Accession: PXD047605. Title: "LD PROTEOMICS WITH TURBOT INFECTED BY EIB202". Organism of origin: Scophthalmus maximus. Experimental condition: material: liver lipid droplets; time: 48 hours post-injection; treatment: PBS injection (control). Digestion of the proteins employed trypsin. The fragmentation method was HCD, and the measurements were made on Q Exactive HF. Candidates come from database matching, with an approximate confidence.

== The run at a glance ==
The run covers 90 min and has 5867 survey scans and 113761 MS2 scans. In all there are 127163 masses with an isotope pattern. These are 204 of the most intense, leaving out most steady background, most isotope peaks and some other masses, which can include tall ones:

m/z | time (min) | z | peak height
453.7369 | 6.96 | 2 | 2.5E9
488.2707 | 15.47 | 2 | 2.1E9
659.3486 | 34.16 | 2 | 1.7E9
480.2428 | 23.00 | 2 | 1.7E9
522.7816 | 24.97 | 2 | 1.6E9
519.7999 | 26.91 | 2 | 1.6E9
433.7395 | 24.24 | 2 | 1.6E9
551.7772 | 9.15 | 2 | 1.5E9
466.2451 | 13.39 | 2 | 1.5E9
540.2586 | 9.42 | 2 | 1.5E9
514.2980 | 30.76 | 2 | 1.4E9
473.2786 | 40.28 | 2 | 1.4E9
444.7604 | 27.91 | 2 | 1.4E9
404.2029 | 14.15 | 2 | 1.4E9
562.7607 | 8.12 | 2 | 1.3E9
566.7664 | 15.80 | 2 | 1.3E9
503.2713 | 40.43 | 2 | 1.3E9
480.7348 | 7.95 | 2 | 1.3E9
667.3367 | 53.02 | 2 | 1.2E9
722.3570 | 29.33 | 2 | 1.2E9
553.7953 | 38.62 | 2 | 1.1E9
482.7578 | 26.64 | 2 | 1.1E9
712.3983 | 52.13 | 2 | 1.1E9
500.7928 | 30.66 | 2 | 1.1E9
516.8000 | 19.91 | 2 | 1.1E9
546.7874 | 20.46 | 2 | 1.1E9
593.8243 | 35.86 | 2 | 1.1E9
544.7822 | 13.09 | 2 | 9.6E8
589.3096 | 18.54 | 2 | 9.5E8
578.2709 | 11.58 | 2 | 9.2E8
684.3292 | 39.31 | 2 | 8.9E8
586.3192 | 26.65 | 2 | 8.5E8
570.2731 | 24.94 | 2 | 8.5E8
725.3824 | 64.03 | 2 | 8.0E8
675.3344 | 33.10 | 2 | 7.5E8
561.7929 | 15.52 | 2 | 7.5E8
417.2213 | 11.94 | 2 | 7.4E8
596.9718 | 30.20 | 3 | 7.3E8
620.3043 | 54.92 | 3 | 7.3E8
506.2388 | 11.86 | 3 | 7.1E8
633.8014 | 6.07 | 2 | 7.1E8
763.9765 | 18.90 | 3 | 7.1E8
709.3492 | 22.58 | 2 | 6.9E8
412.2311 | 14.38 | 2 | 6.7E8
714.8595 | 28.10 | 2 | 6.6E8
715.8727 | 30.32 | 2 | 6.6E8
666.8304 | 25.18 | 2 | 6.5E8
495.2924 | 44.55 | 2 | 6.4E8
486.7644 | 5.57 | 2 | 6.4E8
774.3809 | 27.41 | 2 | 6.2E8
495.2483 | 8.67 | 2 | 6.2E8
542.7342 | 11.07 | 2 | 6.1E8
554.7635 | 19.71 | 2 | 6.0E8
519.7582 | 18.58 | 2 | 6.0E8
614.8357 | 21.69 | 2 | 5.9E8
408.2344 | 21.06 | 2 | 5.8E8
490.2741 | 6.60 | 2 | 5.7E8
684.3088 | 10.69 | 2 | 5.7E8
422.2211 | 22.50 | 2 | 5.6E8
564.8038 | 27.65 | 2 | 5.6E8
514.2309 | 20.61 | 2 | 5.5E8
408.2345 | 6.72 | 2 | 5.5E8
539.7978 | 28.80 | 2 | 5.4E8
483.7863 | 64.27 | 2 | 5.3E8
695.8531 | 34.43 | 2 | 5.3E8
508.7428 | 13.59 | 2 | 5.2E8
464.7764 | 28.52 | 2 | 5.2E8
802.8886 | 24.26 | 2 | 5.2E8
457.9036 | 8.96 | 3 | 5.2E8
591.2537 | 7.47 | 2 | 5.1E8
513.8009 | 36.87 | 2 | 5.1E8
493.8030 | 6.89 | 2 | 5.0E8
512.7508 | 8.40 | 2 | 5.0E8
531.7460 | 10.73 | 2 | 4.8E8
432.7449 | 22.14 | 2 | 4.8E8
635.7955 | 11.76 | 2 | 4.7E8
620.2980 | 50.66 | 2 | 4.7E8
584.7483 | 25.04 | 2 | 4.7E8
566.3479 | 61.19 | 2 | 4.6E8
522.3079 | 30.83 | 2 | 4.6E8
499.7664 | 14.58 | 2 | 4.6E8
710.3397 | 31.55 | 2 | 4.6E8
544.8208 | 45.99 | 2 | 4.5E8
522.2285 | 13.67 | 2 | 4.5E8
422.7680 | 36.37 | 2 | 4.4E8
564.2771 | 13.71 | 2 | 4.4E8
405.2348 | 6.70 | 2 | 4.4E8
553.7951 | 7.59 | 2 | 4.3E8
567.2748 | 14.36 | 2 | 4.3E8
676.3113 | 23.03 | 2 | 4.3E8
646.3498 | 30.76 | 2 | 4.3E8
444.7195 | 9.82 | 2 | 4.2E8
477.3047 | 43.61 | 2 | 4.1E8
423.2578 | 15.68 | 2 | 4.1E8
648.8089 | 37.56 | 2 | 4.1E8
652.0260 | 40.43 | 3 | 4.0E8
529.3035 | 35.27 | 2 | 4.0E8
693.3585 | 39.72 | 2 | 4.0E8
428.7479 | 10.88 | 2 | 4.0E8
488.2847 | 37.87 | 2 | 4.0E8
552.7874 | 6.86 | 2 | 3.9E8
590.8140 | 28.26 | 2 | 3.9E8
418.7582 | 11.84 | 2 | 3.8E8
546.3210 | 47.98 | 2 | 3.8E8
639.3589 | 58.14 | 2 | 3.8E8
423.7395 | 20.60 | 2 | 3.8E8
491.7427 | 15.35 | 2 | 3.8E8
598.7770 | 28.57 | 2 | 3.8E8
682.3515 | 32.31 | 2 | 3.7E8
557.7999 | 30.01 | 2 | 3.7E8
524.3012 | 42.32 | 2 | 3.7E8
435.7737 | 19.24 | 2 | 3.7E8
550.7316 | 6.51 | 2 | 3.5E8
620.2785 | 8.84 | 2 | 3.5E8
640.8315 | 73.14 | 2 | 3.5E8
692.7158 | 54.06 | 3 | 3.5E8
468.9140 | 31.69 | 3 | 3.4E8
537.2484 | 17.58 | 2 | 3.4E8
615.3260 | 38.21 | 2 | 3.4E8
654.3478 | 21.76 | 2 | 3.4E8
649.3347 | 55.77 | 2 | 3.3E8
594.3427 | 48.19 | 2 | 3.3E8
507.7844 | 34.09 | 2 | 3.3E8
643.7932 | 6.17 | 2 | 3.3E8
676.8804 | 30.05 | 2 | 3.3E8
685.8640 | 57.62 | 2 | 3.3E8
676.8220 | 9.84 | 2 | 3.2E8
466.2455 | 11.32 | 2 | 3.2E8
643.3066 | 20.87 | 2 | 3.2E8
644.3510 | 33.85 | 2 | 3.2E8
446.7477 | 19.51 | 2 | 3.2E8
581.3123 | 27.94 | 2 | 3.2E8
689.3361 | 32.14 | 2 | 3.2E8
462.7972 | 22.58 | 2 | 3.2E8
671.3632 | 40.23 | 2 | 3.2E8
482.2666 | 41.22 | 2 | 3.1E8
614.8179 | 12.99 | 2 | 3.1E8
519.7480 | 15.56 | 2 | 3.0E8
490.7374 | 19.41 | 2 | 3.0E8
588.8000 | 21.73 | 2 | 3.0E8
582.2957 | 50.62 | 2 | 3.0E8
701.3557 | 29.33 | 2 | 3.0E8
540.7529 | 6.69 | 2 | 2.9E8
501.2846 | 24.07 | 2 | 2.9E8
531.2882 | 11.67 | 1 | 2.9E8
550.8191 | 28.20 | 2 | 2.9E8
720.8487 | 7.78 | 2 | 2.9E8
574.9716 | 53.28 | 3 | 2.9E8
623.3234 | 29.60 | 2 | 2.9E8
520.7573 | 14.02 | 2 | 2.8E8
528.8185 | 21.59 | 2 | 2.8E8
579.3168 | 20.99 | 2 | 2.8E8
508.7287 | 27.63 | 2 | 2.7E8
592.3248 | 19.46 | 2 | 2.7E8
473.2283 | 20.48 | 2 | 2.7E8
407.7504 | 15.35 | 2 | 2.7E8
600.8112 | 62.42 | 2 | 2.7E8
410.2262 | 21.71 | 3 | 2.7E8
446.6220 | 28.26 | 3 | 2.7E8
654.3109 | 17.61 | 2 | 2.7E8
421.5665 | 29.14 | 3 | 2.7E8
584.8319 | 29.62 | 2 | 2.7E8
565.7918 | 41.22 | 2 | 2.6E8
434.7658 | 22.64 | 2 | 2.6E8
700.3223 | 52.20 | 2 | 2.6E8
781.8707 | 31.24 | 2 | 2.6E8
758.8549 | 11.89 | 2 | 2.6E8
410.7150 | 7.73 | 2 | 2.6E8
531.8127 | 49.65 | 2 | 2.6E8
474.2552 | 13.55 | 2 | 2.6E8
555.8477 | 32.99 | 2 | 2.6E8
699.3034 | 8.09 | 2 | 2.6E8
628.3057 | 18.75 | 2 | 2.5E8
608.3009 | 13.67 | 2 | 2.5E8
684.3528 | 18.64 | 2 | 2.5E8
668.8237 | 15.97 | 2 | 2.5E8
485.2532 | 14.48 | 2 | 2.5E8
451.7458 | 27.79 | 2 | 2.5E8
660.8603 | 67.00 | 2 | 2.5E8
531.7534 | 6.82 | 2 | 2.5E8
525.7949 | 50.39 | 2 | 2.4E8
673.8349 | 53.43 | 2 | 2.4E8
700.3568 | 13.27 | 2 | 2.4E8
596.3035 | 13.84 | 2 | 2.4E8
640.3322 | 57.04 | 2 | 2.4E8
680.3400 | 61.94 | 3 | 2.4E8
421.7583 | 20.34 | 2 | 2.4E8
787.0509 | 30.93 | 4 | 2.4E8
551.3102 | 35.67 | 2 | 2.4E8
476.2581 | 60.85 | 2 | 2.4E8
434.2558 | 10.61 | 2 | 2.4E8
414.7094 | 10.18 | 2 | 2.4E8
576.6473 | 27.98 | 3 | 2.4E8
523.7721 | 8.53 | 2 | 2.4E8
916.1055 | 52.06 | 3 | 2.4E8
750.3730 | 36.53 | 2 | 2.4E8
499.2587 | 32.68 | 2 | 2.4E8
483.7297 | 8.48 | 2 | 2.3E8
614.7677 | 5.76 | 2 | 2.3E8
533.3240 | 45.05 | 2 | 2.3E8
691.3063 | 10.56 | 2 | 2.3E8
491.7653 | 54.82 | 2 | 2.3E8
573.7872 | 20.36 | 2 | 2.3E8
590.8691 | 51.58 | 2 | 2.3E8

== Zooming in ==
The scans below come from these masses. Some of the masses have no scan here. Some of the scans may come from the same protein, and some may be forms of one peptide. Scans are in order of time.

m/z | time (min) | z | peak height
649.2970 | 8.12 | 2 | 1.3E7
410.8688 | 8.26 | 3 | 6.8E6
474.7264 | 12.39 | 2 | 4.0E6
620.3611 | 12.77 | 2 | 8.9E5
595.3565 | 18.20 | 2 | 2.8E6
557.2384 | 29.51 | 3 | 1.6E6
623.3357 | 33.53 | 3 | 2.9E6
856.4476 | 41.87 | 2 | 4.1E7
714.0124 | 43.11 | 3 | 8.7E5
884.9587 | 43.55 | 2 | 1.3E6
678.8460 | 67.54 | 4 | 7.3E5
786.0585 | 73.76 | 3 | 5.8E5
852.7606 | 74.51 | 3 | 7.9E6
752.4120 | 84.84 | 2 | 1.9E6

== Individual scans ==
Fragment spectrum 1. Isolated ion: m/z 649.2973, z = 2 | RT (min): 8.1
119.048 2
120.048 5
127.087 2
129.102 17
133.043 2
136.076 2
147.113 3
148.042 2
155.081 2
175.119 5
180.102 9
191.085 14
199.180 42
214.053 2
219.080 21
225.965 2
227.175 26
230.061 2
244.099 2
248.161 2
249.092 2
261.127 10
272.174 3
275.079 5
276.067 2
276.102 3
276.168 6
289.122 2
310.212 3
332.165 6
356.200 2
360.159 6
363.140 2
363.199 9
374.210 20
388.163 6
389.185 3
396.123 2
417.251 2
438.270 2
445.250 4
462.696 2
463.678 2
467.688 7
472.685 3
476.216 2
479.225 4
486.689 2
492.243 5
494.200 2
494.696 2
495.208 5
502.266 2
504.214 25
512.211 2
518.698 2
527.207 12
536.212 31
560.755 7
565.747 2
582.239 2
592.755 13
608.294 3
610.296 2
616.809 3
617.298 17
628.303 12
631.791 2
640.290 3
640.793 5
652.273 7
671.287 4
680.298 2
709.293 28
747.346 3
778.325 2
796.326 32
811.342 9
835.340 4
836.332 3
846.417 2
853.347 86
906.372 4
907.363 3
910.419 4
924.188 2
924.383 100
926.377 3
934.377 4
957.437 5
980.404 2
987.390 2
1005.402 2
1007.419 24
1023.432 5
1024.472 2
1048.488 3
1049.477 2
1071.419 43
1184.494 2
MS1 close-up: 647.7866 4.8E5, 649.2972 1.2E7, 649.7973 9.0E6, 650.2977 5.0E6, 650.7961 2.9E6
Fragment matches:
ion	m/z
y(1)	175.119
y(2)	276.168
y(3)	363.199
y(4)	492.243
y(5)	652.273
y(6)	709.293
y(7)	796.326
y(8)	853.347
y(9)	924.383
y(9)(2+)	462.696
y(10)	1071.419
y(10)(2+)	536.212
y(11)	1184.494
y(11)(2+)	592.755
b(2)	227.175
b(3)	374.210
b(4)	445.250
b(5)	502.266
y(8)-18	835.340
y(9)-18	906.372
y(9)-17	907.363
y(10)-64	1007.419
y(10)-64(2+)	504.214
y(10)-18(2+)	527.207
y(11)-64(2+)	560.755
b(3)-64	310.212
b(3)-18	356.200
b(5)-64	438.270
a(2)	199.180
a(4)	417.251
precursor-64(2+)	617.298
precursor-18(2+)	640.290
M[+15.9949]A-28 internal	191.085
M[+15.9949]A internal	219.080
LM[+15.9949] internal	261.127
M[+15.9949]AG internal	276.102
LM[+15.9949]A internal	332.165
LM[+15.9949]AG internal	389.185
imm. C(cam)	133.043
Best hit: LLM[+15.9949]AGSGC[+57.0215]ESTR
Reliability: high, 99%

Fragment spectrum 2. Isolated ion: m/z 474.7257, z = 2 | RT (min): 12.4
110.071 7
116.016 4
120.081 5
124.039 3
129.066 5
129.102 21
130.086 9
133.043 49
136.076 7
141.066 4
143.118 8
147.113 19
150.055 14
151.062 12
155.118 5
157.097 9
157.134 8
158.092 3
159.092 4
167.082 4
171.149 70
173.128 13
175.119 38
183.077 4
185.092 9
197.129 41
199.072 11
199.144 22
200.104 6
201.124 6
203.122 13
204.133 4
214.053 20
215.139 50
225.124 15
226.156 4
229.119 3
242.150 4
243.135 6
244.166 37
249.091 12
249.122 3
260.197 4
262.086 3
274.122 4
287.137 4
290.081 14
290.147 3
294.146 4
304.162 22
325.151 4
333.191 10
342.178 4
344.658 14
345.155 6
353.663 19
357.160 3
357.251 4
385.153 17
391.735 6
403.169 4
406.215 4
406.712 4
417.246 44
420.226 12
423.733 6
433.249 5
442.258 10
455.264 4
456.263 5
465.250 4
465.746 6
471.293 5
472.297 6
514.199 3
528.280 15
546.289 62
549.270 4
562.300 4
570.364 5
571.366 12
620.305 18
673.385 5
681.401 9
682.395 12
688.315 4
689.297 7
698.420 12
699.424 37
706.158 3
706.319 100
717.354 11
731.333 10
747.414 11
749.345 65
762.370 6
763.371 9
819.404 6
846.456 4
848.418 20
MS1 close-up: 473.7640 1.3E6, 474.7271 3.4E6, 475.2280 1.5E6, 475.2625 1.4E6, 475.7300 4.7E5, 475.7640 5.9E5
Fragment matches:
ion	m/z
y(1)	175.119
y(2)	304.162
y(3)	417.246
y(4)	546.289
y(5)	706.319
y(5)(2+)	353.663
y(6)	819.404
b(2)	243.135
b(3)	403.169
y(1)-17	158.092
y(2)-17	287.137
y(4)-18	528.280
y(5)-18	688.315
y(5)-17	689.297
y(5)-18(2+)	344.658
b(2)-18	225.124
b(3)-18	385.153
b(4)-18	514.199
a(2)	215.139
imm. C(cam)	133.043
Best hit: ELC[+57.0215]ELER
Reliability: fairly high, 95%
Likely co-fragmented peptide: VVEAESWK, charge 2, m/z 474.24; its peaks: y(1) 147.113, b(2) 199.144, y(2) 333.191, y(3) 420.226, y(4) 549.270, y(5) 620.305, y(6) 749.345, y(7) 848.418

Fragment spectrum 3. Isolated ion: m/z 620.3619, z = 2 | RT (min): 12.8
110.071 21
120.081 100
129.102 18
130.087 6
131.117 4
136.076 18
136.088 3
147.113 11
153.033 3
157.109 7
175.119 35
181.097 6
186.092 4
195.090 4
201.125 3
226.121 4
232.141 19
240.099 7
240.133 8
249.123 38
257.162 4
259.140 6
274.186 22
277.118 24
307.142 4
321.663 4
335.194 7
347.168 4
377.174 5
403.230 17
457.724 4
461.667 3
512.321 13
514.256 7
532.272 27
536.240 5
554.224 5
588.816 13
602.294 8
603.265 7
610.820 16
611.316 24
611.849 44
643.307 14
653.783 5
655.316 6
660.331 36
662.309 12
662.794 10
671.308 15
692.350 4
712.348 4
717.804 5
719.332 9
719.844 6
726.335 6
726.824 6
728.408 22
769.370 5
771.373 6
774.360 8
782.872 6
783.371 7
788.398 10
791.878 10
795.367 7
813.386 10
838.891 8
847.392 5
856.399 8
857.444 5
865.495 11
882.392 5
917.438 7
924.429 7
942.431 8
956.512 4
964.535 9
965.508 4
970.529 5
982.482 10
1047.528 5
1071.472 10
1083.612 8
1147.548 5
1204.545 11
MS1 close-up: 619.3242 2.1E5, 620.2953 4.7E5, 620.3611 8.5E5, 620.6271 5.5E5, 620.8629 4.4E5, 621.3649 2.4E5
Fragment matches:
ion	m/z
y(1)	175.119
y(7)	728.408
y(8)	857.444
y(9)	970.529
y(10)	1083.612
b(4)	512.321
b(8)	865.495
y(1)-18	157.109
y(2)-17	259.140
precursor-17(2+)	611.849
Best hit: RLIEPNAAVTR
Reliability: fairly high, 90%
Likely co-fragmented peptide: FELQHGTEEQQEEVR, charge 3, m/z 620.29; its peaks: y(2) 274.186, b(2) 277.118, y(3) 403.230, y(4) 532.272, y(5) 660.331, b(6) 712.348, b(7) 813.386, y(7) 917.438, b(8) 942.431, b(9) 1071.472, y(10) 1204.545

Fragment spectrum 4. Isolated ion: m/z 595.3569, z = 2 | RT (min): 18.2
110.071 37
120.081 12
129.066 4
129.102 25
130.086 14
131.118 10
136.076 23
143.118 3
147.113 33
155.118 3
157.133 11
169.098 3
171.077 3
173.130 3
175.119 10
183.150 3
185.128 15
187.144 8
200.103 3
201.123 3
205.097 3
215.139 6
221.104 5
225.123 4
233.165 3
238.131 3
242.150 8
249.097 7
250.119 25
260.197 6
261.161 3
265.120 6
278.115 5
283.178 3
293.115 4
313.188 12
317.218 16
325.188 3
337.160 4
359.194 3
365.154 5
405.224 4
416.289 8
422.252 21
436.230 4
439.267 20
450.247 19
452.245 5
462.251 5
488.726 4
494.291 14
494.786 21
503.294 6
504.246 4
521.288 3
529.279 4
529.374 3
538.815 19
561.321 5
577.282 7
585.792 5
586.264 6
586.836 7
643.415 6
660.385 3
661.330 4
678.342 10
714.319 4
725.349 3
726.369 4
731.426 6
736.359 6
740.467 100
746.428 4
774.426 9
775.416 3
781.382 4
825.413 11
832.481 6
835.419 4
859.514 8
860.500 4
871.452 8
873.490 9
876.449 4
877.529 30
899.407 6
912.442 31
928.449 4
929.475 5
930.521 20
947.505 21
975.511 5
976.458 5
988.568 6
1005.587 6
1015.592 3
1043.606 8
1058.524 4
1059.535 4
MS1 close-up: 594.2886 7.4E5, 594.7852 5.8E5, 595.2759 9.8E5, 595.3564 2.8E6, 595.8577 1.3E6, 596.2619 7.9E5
Fragment matches:
ion	m/z
y(1)	147.113
y(2)	260.197
y(3)	317.218
y(4)	416.289
y(5)	529.374
y(6)	643.415
y(7)	740.467
y(8)	877.529
y(8)(2+)	439.267
y(9)	1005.587
y(9)(2+)	503.294
y(10)(2+)	538.815
b(2)	185.128
b(3)	313.188
b(4)	450.247
b(7)	774.426
b(8)	873.490
b(9)	930.521
b(10)	1043.606
y(1)-18	129.102
y(1)-17	130.086
y(8)-17	860.500
y(9)-17	988.568
y(9)-17(2+)	494.786
a(2)	157.133
a(4)	422.252
a(7)	746.428
precursor-17(2+)	586.836
AQ internal	200.103
PNI internal	325.188
AQH internal	337.160
imm. H	110.071
Best hit: LAQHPNIVGLK
Reliability: high, 99%

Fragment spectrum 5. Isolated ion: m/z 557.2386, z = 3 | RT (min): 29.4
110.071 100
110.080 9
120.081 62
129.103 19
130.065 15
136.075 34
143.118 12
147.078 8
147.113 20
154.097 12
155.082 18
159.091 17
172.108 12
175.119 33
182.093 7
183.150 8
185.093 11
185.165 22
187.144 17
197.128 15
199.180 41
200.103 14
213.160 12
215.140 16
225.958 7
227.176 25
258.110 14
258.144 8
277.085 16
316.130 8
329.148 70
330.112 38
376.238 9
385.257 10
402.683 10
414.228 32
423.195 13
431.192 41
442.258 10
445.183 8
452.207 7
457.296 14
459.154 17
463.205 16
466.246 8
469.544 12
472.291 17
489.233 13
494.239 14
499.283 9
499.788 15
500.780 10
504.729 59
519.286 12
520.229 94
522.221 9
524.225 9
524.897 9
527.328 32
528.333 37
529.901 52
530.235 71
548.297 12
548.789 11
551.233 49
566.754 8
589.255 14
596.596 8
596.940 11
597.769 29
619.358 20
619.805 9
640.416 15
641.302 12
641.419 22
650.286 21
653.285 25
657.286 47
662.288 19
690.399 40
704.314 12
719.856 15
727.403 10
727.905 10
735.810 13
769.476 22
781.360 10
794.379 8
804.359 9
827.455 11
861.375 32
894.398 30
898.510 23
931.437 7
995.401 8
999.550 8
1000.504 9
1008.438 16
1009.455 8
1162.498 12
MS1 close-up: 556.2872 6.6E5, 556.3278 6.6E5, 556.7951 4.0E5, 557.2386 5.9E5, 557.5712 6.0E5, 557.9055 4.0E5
Fragment matches:
ion	m/z
y(1)	175.119
y(4)	463.205
y(5)	520.229
y(6)	657.286
y(6)(2+)	329.148
y(7)	804.359
y(7)(2+)	402.683
y(8)	861.375
y(8)(2+)	431.192
y(9)	1008.438
y(9)(2+)	504.729
y(10)(2+)	597.769
y(11)(2+)	662.288
y(12)(2+)	735.810
b(2)	200.103
y(10)-17(2+)	589.255
y(11)-18(2+)	653.285
b(2)-18	182.093
b(3)-17	330.112
b(4)-17	459.154
b(8)-18	995.401
a(2)	172.108
precursor-18(3+)	551.233
M[+15.9949]E internal	277.085
EW internal	316.130
imm. H	110.071
imm. F	120.081
imm. W	159.091
Best hit: QAM[+15.9949]EWFGFHGGAC[+57.0215]R
Reliability: high, 99%
Likely co-fragmented peptide: DGLHAFPISR, charge 2, m/z 556.80; its peaks: b(4) 423.195, y(4) 472.291, b(5) 494.239, y(5) 619.358, b(6) 641.302, y(7) 827.455

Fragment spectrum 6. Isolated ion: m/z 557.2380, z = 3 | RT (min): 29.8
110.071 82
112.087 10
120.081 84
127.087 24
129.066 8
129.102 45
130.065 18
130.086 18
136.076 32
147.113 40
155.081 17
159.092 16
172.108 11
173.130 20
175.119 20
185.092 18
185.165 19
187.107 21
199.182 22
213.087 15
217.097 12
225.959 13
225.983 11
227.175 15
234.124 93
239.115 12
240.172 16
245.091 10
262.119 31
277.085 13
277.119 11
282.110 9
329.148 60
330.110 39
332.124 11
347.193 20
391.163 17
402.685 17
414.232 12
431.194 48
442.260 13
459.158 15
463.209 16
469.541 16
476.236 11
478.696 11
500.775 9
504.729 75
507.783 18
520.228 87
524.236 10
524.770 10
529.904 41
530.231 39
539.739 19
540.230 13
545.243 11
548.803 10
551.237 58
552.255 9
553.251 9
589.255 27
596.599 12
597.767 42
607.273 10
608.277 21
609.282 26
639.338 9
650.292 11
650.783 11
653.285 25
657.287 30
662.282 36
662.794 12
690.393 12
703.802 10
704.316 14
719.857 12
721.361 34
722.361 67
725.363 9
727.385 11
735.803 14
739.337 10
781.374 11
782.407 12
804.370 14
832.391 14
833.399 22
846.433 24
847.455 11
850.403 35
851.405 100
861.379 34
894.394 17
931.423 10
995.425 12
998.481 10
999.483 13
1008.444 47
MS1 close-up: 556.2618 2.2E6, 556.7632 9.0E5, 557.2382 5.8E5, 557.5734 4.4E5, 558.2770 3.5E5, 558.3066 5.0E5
Same precursor as scan 5 and at about the same time. Recurring here: that scan's y(7)(2+), y(8), y(8)(2+), y(9), y(9)(2+), y(10)(2+), y(11)(2+) and y(12)(2+).
Fragment matches:
ion	m/z
y(1)	175.119
y(4)	463.209
y(5)	520.228
y(6)	657.287
y(6)(2+)	329.148
y(7)	804.370
y(7)(2+)	402.685
y(8)	861.379
y(8)(2+)	431.194
y(9)	1008.444
y(9)(2+)	504.729
y(10)(2+)	597.767
y(11)(2+)	662.282
y(12)(2+)	735.803
y(10)-17(2+)	589.255
y(11)-18(2+)	653.285
y(12)-64(2+)	703.802
b(3)-17	330.110
b(4)-17	459.158
a(2)	172.108
precursor-18(3+)	551.237
imm. H	110.071
imm. R-17	112.087
imm. F	120.081
imm. W	159.092
Best hit: QAM[+15.9949]EWFGFHGGAC[+57.0215]R
Reliability: high, 99%
Likely co-fragmented peptide: NFELMEAEK, charge 2, m/z 555.76; its peaks: y(1) 147.113, b(2) 262.119, y(3) 347.193, b(3) 391.163, y(4) 476.236, y(5) 607.273

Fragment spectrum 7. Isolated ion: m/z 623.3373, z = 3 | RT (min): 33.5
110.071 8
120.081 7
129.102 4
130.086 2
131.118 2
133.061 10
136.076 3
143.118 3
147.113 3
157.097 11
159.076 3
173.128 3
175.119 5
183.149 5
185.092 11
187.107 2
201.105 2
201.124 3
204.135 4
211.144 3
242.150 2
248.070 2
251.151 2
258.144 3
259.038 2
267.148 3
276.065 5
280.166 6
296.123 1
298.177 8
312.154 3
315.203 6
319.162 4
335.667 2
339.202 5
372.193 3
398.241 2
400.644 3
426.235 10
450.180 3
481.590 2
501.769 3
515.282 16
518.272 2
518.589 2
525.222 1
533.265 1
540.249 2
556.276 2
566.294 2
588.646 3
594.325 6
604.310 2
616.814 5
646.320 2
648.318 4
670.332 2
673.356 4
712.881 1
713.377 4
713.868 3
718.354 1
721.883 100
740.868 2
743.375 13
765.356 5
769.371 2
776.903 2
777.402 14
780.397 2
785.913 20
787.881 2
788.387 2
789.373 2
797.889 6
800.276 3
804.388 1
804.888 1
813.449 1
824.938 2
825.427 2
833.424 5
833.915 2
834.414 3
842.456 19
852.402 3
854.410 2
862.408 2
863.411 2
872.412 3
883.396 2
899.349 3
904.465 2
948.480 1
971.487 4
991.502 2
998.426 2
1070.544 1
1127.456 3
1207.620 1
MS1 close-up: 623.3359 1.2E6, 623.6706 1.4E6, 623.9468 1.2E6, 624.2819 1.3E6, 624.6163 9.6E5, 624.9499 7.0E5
Fragment matches:
ion	m/z
y(1)	175.119
y(8)(2+)	501.769
y(9)(2+)	566.294
y(10)(2+)	616.814
y(11)(2+)	673.356
y(12)(2+)	721.883
y(13)(2+)	785.913
y(14)(2+)	842.456
y(15)(3+)	594.325
b(2)	185.092
b(3)	298.177
b(4)	426.235
y(12)-18(2+)	712.881
y(12)-17(2+)	713.377
y(13)-18(2+)	776.903
y(13)-17(2+)	777.402
b(3)-18	280.166
a(2)	157.097
a(4)	398.241
PL-28 internal	183.149
PL internal	211.144
LQ internal	242.150
PLQ internal	339.202
Best hit: SPLQPLTEAETEQLRR
Reliability: high, 99%
Likely co-fragmented peptide: DC[+57.0215]NC[+57.0215]LHVVEPMPVDGK, charge 3, m/z 623.95; its peaks: y(1) 147.113, y(2) 204.135, b(2) 276.065, y(3) 319.162, y(5) 515.282, y(6) 646.320, y(7) 743.375, b(6) 800.276, b(7) 899.349, y(9) 971.487, b(9) 1127.456, y(11) 1207.620

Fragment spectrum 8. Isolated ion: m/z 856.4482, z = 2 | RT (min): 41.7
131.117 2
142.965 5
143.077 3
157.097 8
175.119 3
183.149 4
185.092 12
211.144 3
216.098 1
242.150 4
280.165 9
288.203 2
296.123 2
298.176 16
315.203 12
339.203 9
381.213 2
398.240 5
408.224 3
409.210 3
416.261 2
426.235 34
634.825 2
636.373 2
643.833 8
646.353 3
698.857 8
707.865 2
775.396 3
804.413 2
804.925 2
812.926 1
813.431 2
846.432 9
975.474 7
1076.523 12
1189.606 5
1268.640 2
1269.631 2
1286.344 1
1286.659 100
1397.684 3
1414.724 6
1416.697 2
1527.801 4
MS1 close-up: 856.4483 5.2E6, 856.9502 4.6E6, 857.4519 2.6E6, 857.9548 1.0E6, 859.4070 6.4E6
Compared with scan 7, the neutral mass is about 156.11 Da lighter. The peaks in common include that scan's b(2), b(3), b(4) and y(1). Shifted by that mass, divided by the ion's charge: that scan's y(12)(2+) to 643.833 (y(11)(2+) here), y(13)(2+) to 707.865 (y(12)(2+) here).
Fragment matches:
ion	m/z
y(1)	175.119
y(2)	288.203
y(3)	416.261
y(5)	646.353
y(6)	775.396
y(7)	846.432
y(8)	975.474
y(9)	1076.523
y(10)	1189.606
y(11)	1286.659
y(11)(2+)	643.833
y(12)	1414.724
y(12)(2+)	707.865
y(13)	1527.801
y(14)(2+)	812.926
b(2)	185.092
b(3)	298.176
b(4)	426.235
b(6)	636.373
y(11)-18	1268.640
y(11)-17	1269.631
y(11)-18(2+)	634.825
y(12)-17	1397.684
y(12)-18(2+)	698.857
y(14)-17(2+)	804.413
b(3)-18	280.165
b(4)-18	408.224
b(4)-17	409.210
a(2)	157.097
a(4)	398.240
PL-28 internal	183.149
PL internal	211.144
LQ internal	242.150
PLQ internal	339.203
y(14)(2+) M+1	813.431
Best hit: SPLQPLTEAETEQLR
Reliability: high, 99%

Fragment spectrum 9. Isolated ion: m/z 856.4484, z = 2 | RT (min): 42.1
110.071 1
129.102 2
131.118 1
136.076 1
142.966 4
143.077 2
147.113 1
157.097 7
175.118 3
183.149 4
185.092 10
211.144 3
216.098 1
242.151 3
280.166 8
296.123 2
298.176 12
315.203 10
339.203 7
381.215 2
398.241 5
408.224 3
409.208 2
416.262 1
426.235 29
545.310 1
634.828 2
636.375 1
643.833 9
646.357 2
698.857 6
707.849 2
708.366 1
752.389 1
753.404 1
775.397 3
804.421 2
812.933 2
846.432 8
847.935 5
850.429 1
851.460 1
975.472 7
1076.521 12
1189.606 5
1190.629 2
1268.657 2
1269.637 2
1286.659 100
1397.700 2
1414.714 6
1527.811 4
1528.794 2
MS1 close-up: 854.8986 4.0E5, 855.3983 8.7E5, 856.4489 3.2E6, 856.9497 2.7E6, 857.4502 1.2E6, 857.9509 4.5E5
Same precursor as scan 8 and at about the same time. The peaks in common include scan 8's y(8), y(9), y(10), y(11), y(11)(2+), y(12), y(13) and y(14)(2+).
Fragment matches:
ion	m/z
y(1)	175.118
y(3)	416.262
y(4)	545.310
y(5)	646.357
y(6)	775.397
y(7)	846.432
y(8)	975.472
y(9)	1076.521
y(10)	1189.606
y(11)	1286.659
y(11)(2+)	643.833
y(12)	1414.714
y(13)	1527.811
y(14)(2+)	812.933
b(2)	185.092
b(3)	298.176
b(4)	426.235
b(6)	636.375
y(11)-18	1268.657
y(11)-17	1269.637
y(11)-18(2+)	634.828
y(12)-17	1397.700
y(12)-18(2+)	698.857
y(14)-17(2+)	804.421
b(3)-18	280.166
b(4)-18	408.224
b(4)-17	409.208
a(2)	157.097
a(4)	398.241
precursor-17(2+)	847.935
PL-28 internal	183.149
PL internal	211.144
LQ internal	242.151
PLQ internal	339.203
Best hit: SPLQPLTEAETEQLR
Reliability: high, 99%

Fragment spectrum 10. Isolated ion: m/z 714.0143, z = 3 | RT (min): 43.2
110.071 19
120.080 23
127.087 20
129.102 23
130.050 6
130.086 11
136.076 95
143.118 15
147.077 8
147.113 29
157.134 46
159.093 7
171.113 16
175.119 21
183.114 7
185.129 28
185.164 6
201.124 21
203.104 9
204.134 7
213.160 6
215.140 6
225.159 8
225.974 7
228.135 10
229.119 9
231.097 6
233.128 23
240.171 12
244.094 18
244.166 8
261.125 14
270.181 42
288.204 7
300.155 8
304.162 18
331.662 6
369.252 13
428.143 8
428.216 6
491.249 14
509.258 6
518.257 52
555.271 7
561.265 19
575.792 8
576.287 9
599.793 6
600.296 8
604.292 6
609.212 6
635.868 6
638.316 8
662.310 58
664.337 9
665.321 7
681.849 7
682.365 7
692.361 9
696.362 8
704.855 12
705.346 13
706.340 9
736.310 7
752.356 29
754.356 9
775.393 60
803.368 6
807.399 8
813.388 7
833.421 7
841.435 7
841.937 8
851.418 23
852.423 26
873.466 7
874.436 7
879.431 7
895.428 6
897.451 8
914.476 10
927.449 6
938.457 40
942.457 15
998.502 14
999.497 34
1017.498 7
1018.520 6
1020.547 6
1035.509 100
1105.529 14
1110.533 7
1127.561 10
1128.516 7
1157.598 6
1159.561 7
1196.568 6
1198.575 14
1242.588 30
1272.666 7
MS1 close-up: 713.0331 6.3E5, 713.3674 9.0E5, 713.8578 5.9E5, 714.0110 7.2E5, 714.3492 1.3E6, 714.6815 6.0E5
Fragment matches:
ion	m/z
y(1)	175.119
y(2)	304.162
y(4)	561.265
y(5)	662.310
y(5)(2+)	331.662
y(6)	775.393
y(7)	938.457
y(8)	1035.509
y(8)(2+)	518.257
y(9)	1198.575
y(9)(2+)	599.793
b(2)	171.113
b(3)	270.181
b(4)	369.252
b(10)	942.457
b(11)	1105.529
y(8)-18	1017.498
y(8)-18(2+)	509.258
a(2)	143.118
LV-28 internal	185.164
LV internal	213.160
LT internal	215.140
VQ internal	228.135
YP-28 internal	233.128
YP internal	261.125
imm. Y	136.076
y(9)(2+) M+1	600.296
Best hit: GLVVQGSN[+0.9840]GEYPYLTQEER
Reliability: fairly high, 85%

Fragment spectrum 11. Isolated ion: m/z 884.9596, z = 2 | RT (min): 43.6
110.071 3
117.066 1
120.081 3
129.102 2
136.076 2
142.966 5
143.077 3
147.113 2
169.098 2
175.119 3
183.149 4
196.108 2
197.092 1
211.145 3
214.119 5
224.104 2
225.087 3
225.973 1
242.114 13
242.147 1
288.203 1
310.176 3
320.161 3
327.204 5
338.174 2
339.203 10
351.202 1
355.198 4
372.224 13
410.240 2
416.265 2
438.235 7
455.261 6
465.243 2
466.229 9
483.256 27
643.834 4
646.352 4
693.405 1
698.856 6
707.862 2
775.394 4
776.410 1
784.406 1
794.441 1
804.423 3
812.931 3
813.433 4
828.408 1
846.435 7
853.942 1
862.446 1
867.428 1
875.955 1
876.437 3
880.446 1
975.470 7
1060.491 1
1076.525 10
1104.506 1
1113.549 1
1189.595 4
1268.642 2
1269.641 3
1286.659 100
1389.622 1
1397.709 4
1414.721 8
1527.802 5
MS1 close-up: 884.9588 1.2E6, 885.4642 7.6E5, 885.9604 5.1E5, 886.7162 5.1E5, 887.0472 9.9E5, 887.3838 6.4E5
Relative to scan 9, this peptide measures about 57.02 Da heavier. The peaks in common include scan 9's y(7), y(8), y(9), y(11), y(11)(2+), y(12), y(13) and y(14)(2+). Moved by the same mass: that scan's b(2) to 242.114, b(3) to 355.198, b(4) to 483.256.
Fragment matches:
ion	m/z
y(1)	175.119
y(2)	288.203
y(3)	416.265
y(5)	646.352
y(6)	775.394
y(7)	846.435
y(8)	975.470
y(9)	1076.525
y(11)	1286.659
y(11)(2+)	643.834
y(12)	1414.721
y(12)(2+)	707.862
y(13)	1527.802
y(14)(2+)	812.931
b(2)	242.114
b(3)	355.198
b(4)	483.256
b(7)	794.441
y(11)-18	1268.642
y(11)-17	1269.641
y(12)-18(2+)	698.856
y(14)-17(2+)	804.423
b(2)-18	224.104
b(4)-18	465.243
b(4)-17	466.229
a(1)	117.066
a(2)	214.119
a(3)	327.204
a(4)	455.261
precursor-18(2+)	875.955
precursor-17(2+)	876.437
PL-28 internal	183.149
PL internal	211.145
PLQ internal	339.203
y(14)(2+) M+1	813.433
Best hit: [+57.0215]-SPLQPLTEAETEQLR
Reliability: medium, 75%

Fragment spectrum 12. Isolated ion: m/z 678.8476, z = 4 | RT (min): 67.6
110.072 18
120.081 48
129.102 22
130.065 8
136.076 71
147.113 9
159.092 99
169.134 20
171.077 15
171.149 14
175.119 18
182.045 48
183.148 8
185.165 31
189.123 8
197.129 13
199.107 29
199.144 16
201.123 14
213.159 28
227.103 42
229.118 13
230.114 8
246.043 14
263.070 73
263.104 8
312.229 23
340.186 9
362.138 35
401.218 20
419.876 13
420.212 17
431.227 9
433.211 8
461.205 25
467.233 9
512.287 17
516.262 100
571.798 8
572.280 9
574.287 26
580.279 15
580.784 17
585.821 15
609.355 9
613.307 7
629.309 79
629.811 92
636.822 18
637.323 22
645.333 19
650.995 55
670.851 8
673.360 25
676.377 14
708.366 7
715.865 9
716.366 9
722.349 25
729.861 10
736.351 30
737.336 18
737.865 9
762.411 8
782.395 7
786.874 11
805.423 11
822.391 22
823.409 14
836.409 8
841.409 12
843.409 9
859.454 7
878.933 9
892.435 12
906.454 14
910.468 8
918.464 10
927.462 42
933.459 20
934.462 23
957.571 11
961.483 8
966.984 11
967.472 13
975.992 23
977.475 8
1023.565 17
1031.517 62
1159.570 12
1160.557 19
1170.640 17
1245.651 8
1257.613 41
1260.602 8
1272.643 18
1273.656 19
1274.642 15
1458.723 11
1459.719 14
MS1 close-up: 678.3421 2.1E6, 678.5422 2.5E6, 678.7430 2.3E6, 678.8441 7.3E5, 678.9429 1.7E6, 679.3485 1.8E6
Fragment matches:
ion	m/z
y(1)	175.119
y(12)(2+)	736.351
y(13)(2+)	786.874
y(14)(2+)	822.391
y(15)(2+)	878.933
y(16)(2+)	927.462
y(17)(2+)	975.992
y(17)(3+)	650.995
b(2)	229.118
b(7)	762.411
b(8)	859.454
y(16)-18(2+)	918.464
y(17)-18(2+)	966.984
y(17)-17(2+)	967.472
a(2)	201.123
GIYP internal	431.227
imm. H	110.072
imm. F	120.081
imm. Y	136.076
Best hit: LDLSGIYPPIATPFTAEEDVDHRR
Reliability: fairly high, 90%

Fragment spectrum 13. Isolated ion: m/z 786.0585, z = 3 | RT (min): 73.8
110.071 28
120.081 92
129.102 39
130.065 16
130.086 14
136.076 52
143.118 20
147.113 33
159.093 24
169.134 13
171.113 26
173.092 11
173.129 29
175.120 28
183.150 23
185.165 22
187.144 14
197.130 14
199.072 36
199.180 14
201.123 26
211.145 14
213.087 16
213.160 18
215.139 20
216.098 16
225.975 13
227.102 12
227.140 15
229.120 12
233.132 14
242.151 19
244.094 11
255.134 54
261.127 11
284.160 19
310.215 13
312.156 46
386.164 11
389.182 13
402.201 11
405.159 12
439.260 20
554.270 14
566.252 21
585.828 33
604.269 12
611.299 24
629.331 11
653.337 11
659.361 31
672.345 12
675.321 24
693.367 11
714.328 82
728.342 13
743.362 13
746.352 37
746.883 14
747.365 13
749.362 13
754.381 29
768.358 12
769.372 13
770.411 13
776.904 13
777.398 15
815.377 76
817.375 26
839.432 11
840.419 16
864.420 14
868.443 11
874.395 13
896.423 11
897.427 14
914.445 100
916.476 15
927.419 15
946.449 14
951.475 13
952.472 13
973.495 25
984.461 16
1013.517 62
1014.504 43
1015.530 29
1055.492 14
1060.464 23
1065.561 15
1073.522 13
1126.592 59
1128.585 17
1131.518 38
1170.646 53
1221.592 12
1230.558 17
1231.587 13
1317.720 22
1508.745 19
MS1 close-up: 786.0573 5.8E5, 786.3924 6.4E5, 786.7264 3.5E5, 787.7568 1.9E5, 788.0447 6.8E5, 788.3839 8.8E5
Fragment matches:
ion	m/z
y(1)	147.113
y(5)	714.328
y(6)	815.377
y(7)	914.445
y(8)	1013.517
y(9)	1126.592
y(14)(2+)	770.411
b(2)	215.139
b(5)	604.269
b(7)	746.352
b(8)	817.375
b(9)	874.395
b(11)	1060.464
b(12)	1131.518
b(13)	1230.558
y(1)-18	129.102
y(1)-17	130.086
y(7)-18	896.423
y(7)-17	897.427
y(17)-17(2+)	868.443
b(2)-18	197.130
b(7)-18	728.342
b(10)-18	927.419
a(2)	187.144
GAD internal	244.094
PC[+57.0215]F internal	405.159
imm. F	120.081
imm. Y	136.076
Best hit: LTEEMAAAGADAVLVVTPC[+57.0215]FYK
Reliability: high, 99%

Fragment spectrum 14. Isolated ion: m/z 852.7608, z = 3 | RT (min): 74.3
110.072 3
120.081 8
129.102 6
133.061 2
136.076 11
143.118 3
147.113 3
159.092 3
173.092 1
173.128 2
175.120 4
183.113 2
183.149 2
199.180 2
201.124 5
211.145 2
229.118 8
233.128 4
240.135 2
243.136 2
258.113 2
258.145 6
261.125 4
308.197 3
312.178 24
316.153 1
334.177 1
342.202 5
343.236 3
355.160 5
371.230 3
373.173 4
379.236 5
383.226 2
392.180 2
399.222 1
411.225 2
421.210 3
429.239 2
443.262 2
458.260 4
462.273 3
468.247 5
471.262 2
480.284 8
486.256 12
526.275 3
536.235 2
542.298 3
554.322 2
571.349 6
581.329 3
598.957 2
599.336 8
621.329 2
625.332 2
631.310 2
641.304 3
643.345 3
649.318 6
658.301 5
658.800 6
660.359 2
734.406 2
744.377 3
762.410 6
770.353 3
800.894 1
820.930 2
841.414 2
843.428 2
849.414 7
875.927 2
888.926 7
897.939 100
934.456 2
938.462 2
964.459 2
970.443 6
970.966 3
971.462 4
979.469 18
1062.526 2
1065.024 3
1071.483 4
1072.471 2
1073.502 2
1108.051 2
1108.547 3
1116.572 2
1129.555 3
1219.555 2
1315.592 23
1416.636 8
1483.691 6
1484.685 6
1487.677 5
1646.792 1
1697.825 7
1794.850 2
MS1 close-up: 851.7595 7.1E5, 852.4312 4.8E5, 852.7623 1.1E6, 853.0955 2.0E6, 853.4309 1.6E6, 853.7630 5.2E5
Against scan 12, the neutral mass is about 156.10 Da lighter. Recurring here: scan 12's b(2), b(7) and y(1). Shifted by that mass, divided by the ion's charge: scan 12's y(12)(2+) to 658.301 (y(11)(2+) here), y(15)(2+) to 800.894 (y(14)(2+) here), y(16)(2+) to 849.414 (y(15)(2+) here), y(17)(2+) to 897.939 (y(16)(2+) here).
Fragment matches:
ion	m/z
y(1)	175.120
y(2)	312.178
y(4)	526.275
y(5)	641.304
y(6)	770.353
y(9)	1071.483
y(9)(2+)	536.235
y(11)	1315.592
y(11)(2+)	658.301
y(12)	1416.636
y(13)	1487.677
y(14)(2+)	800.894
y(15)	1697.825
y(15)(2+)	849.414
y(16)	1794.850
y(16)(2+)	897.939
y(17)(2+)	979.469
y(20)(2+)	1108.051
b(2)	229.118
b(3)	342.202
b(4)	429.239
b(5)	486.256
b(6)	599.336
b(7)	762.410
y(16)-18(2+)	888.926
y(17)-17(2+)	970.966
b(4)-18	411.225
b(5)-18	468.247
b(6)-18	581.329
a(2)	201.124
a(5)	458.260
a(6)	571.349
a(7)	734.406
AT internal	173.092
PI-28 internal	183.149
PI internal	211.145
YP-28 internal	233.128
LSG-18 internal	240.135
LSG internal	258.145
YP internal	261.125
PPI internal	308.197
DLS internal	316.153
GIY internal	334.177
LSGI internal	371.230
DLSG internal	373.173
PPIA internal	379.236
SGIY internal	421.210
IYPP internal	471.262
PPIAT internal	480.284
imm. H	110.072
imm. F	120.081
imm. Y	136.076
y(11)(2+) M+1	658.800
y(17)-17(2+) M+1	971.462
y(20)(2+) M+1	1108.547
Best hit: LDLSGIYPPIATPFTAEEDVDHR
Reliability: high, 99%

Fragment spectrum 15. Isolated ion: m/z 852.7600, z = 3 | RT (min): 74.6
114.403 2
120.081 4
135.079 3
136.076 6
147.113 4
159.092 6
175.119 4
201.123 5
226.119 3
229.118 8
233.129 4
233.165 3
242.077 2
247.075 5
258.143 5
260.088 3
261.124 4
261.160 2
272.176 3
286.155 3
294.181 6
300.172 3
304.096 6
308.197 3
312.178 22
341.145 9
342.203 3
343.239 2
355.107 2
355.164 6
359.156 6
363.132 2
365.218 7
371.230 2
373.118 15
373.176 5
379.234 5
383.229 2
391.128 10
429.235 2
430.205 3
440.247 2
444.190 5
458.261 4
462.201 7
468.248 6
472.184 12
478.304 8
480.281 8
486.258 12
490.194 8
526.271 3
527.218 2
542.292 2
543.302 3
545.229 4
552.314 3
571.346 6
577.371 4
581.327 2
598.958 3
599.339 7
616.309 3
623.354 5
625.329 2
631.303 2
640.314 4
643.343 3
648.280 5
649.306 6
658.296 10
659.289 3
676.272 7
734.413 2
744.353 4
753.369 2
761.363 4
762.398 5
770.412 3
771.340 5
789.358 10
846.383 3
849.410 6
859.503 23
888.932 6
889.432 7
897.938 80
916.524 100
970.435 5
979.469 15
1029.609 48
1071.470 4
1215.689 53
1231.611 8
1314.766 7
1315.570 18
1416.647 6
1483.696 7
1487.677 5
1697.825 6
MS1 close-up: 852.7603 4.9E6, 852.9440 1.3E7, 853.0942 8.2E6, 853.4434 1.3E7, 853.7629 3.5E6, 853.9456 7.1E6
Same precursor as scan 14 and at about the same time. Shared peaks include that scan's y(9), y(11)(2+), y(12), y(13), y(15), y(15)(2+), y(16)(2+) and y(17)(2+).
Fragment matches:
ion	m/z
y(1)	175.119
y(2)	312.178
y(4)	526.271
y(9)	1071.470
y(11)(2+)	658.296
y(12)	1416.647
y(13)	1487.677
y(15)	1697.825
y(15)(2+)	849.410
y(16)(2+)	897.938
y(17)(2+)	979.469
b(2)	229.118
b(3)	342.203
b(4)	429.235
b(5)	486.258
b(6)	599.339
b(7)	762.398
y(16)-18(2+)	888.932
y(16)-17(2+)	889.432
b(5)-18	468.248
b(6)-18	581.327
a(2)	201.123
a(5)	458.261
a(6)	571.346
a(7)	734.413
LSG internal	258.143
PPI internal	308.197
LSGI internal	371.230
PPIA internal	379.234
PIAT internal	383.229
PPIAT internal	480.281
imm. F	120.081
imm. Y	136.076
Best hit: LDLSGIYPPIATPFTAEEDVDHR
Reliability: high, 99%
Likely co-fragmented peptide: MDGSVWLGPNAVLAFK, charge 2, m/z 852.94; its peaks: y(1) 147.113, b(2) 247.075, y(2) 294.181, b(3) 304.096, y(3) 365.218, b(4) 391.128, y(4) 478.304, b(5) 490.194, y(5) 577.371, b(6) 676.272, b(7) 789.358, b(8) 846.383, y(8) 859.503, y(9) 916.524, y(10) 1029.609, y(11) 1215.689, y(12) 1314.766

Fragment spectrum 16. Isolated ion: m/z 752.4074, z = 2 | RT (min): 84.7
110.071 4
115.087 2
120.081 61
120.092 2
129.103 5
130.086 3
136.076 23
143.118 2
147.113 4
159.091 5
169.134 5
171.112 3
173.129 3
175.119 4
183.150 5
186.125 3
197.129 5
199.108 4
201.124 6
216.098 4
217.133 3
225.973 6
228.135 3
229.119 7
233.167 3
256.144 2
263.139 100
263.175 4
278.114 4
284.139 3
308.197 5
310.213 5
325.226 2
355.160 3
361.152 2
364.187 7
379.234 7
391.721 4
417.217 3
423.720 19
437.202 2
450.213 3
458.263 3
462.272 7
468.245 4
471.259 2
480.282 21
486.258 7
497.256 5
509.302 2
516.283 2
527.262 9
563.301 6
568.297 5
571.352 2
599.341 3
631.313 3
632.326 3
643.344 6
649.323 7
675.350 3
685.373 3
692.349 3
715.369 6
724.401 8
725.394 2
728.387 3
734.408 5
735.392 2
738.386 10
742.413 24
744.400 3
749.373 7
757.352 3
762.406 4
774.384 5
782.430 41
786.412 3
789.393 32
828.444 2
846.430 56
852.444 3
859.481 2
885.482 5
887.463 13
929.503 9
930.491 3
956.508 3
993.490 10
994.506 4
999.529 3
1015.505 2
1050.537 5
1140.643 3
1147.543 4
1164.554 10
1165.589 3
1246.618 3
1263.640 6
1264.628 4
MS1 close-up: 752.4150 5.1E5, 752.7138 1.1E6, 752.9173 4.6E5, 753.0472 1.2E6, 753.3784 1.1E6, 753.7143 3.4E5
Relative to scan 15, the neutral mass is about 1052.46 Da lighter. Recurring here: scan 15's b(2), b(5), b(6) and b(7). Moved by the same mass: that scan's y(12) to 364.187 (y(3) here).
Fragment matches:
ion	m/z
y(2)	263.139
y(3)	364.187
y(7)	742.413
b(2)	229.119
b(5)	486.258
b(6)	599.341
b(7)	762.406
b(9)	956.508
b(11)	1140.643
y(4)-18	417.217
y(7)-18	724.401
y(8)-18	887.463
b(5)-18	468.245
b(7)-18	744.400
a(2)	201.124
a(5)	458.263
a(7)	734.408
PPI internal	308.197
PPIA internal	379.234
IYPP internal	471.259
PPIAT internal	480.282
imm. F	120.081
imm. Y	136.076
Best hit: LDLSGIYPPIATPF
Reliability: high, 99%

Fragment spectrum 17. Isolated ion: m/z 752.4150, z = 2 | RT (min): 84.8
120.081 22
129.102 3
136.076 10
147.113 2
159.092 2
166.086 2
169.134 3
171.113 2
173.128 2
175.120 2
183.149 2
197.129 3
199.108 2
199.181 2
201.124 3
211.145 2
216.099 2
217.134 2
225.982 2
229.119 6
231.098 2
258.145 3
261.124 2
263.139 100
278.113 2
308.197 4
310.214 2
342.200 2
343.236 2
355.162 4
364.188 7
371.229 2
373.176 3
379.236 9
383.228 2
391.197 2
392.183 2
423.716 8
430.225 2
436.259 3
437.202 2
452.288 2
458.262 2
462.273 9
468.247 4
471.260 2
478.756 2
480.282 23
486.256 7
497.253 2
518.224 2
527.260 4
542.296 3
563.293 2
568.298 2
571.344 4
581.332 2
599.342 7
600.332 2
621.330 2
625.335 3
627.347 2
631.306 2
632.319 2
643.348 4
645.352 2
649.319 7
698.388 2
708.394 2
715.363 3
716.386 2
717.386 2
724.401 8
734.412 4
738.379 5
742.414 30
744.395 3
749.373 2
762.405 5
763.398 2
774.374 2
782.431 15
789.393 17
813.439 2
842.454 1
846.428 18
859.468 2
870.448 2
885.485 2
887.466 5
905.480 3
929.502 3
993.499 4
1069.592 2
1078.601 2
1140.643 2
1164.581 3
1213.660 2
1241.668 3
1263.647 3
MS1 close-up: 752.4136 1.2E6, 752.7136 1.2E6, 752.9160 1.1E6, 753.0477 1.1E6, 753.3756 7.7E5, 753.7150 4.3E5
Same precursor as scan 16 and at about the same time. Shared peaks include that scan's b(2), b(5), b(6), b(7), b(11), y(2), y(3) and y(7).
Fragment matches:
ion	m/z
y(1)	166.086
y(2)	263.139
y(3)	364.188
y(6)	645.352
y(7)	742.414
y(8)	905.480
b(2)	229.119
b(3)	342.200
b(5)	486.256
b(6)	599.342
b(7)	762.405
b(8)	859.468
b(10)	1069.592
b(11)	1140.643
b(12)	1241.668
y(6)-18	627.347
y(7)-18	724.401
y(8)-18	887.466
b(5)-18	468.247
b(6)-18	581.332
b(7)-18	744.395
a(2)	201.124
a(5)	458.262
a(6)	571.344
a(7)	734.412
GI internal	171.113
PI-28 internal	183.149
TP internal	199.108
PI internal	211.145
LSG internal	258.145
YP internal	261.124
PPI internal	308.197
LSGI internal	371.229
PPIA internal	379.236
PIAT internal	383.228
IYPP internal	471.260
PPIAT internal	480.282
imm. F	120.081
imm. Y	136.076
Best hit: LDLSGIYPPIATPF
Reliability: fairly high, 90%

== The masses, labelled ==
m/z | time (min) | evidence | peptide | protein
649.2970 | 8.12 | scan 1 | LLM[+15.9949]AGSGC[+57.0215]ESTR | hoga1
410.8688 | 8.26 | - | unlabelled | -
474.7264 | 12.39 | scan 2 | ELC[+57.0215]ELER | hoga1
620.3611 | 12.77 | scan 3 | RLIEPNAAVTR | hoga1
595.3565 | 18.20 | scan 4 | LAQHPNIVGLK | hoga1
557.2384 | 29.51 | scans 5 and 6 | QAM[+15.9949]EWFGFHGGAC[+57.0215]R | hoga1
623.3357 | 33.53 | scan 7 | SPLQPLTEAETEQLRR | hoga1
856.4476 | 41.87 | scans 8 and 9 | SPLQPLTEAETEQLR | hoga1
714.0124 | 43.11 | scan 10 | GLVVQGSN[+0.9840]GEYPYLTQEER | hoga1
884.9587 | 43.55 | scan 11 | [+57.0215]-SPLQPLTEAETEQLR (uncertain) | hoga1, if the peptide is right
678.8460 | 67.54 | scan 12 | LDLSGIYPPIATPFTAEEDVDHRR | hoga1
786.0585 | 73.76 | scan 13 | LTEEMAAAGADAVLVVTPC[+57.0215]FYK | hoga1
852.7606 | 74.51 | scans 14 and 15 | LDLSGIYPPIATPFTAEEDVDHR | hoga1
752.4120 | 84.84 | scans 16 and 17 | LDLSGIYPPIATPF | hoga1

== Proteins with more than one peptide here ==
- Scans 1, 2, 3, 4, 5, 6, 7, 8, 9, 10, 12, 13, 14, 15, 16 and 17: 12 peptides of 4-hydroxy-2-oxoglutarate aldolase, mitochondrial (hoga1, A0A8D3BSZ9). These scans cover residues 52-75, 90-108, 124-135, 140-161, 205-215, 268-274, 290-300 and 309-338 of its 346 residues. Scan 11 may belong here too.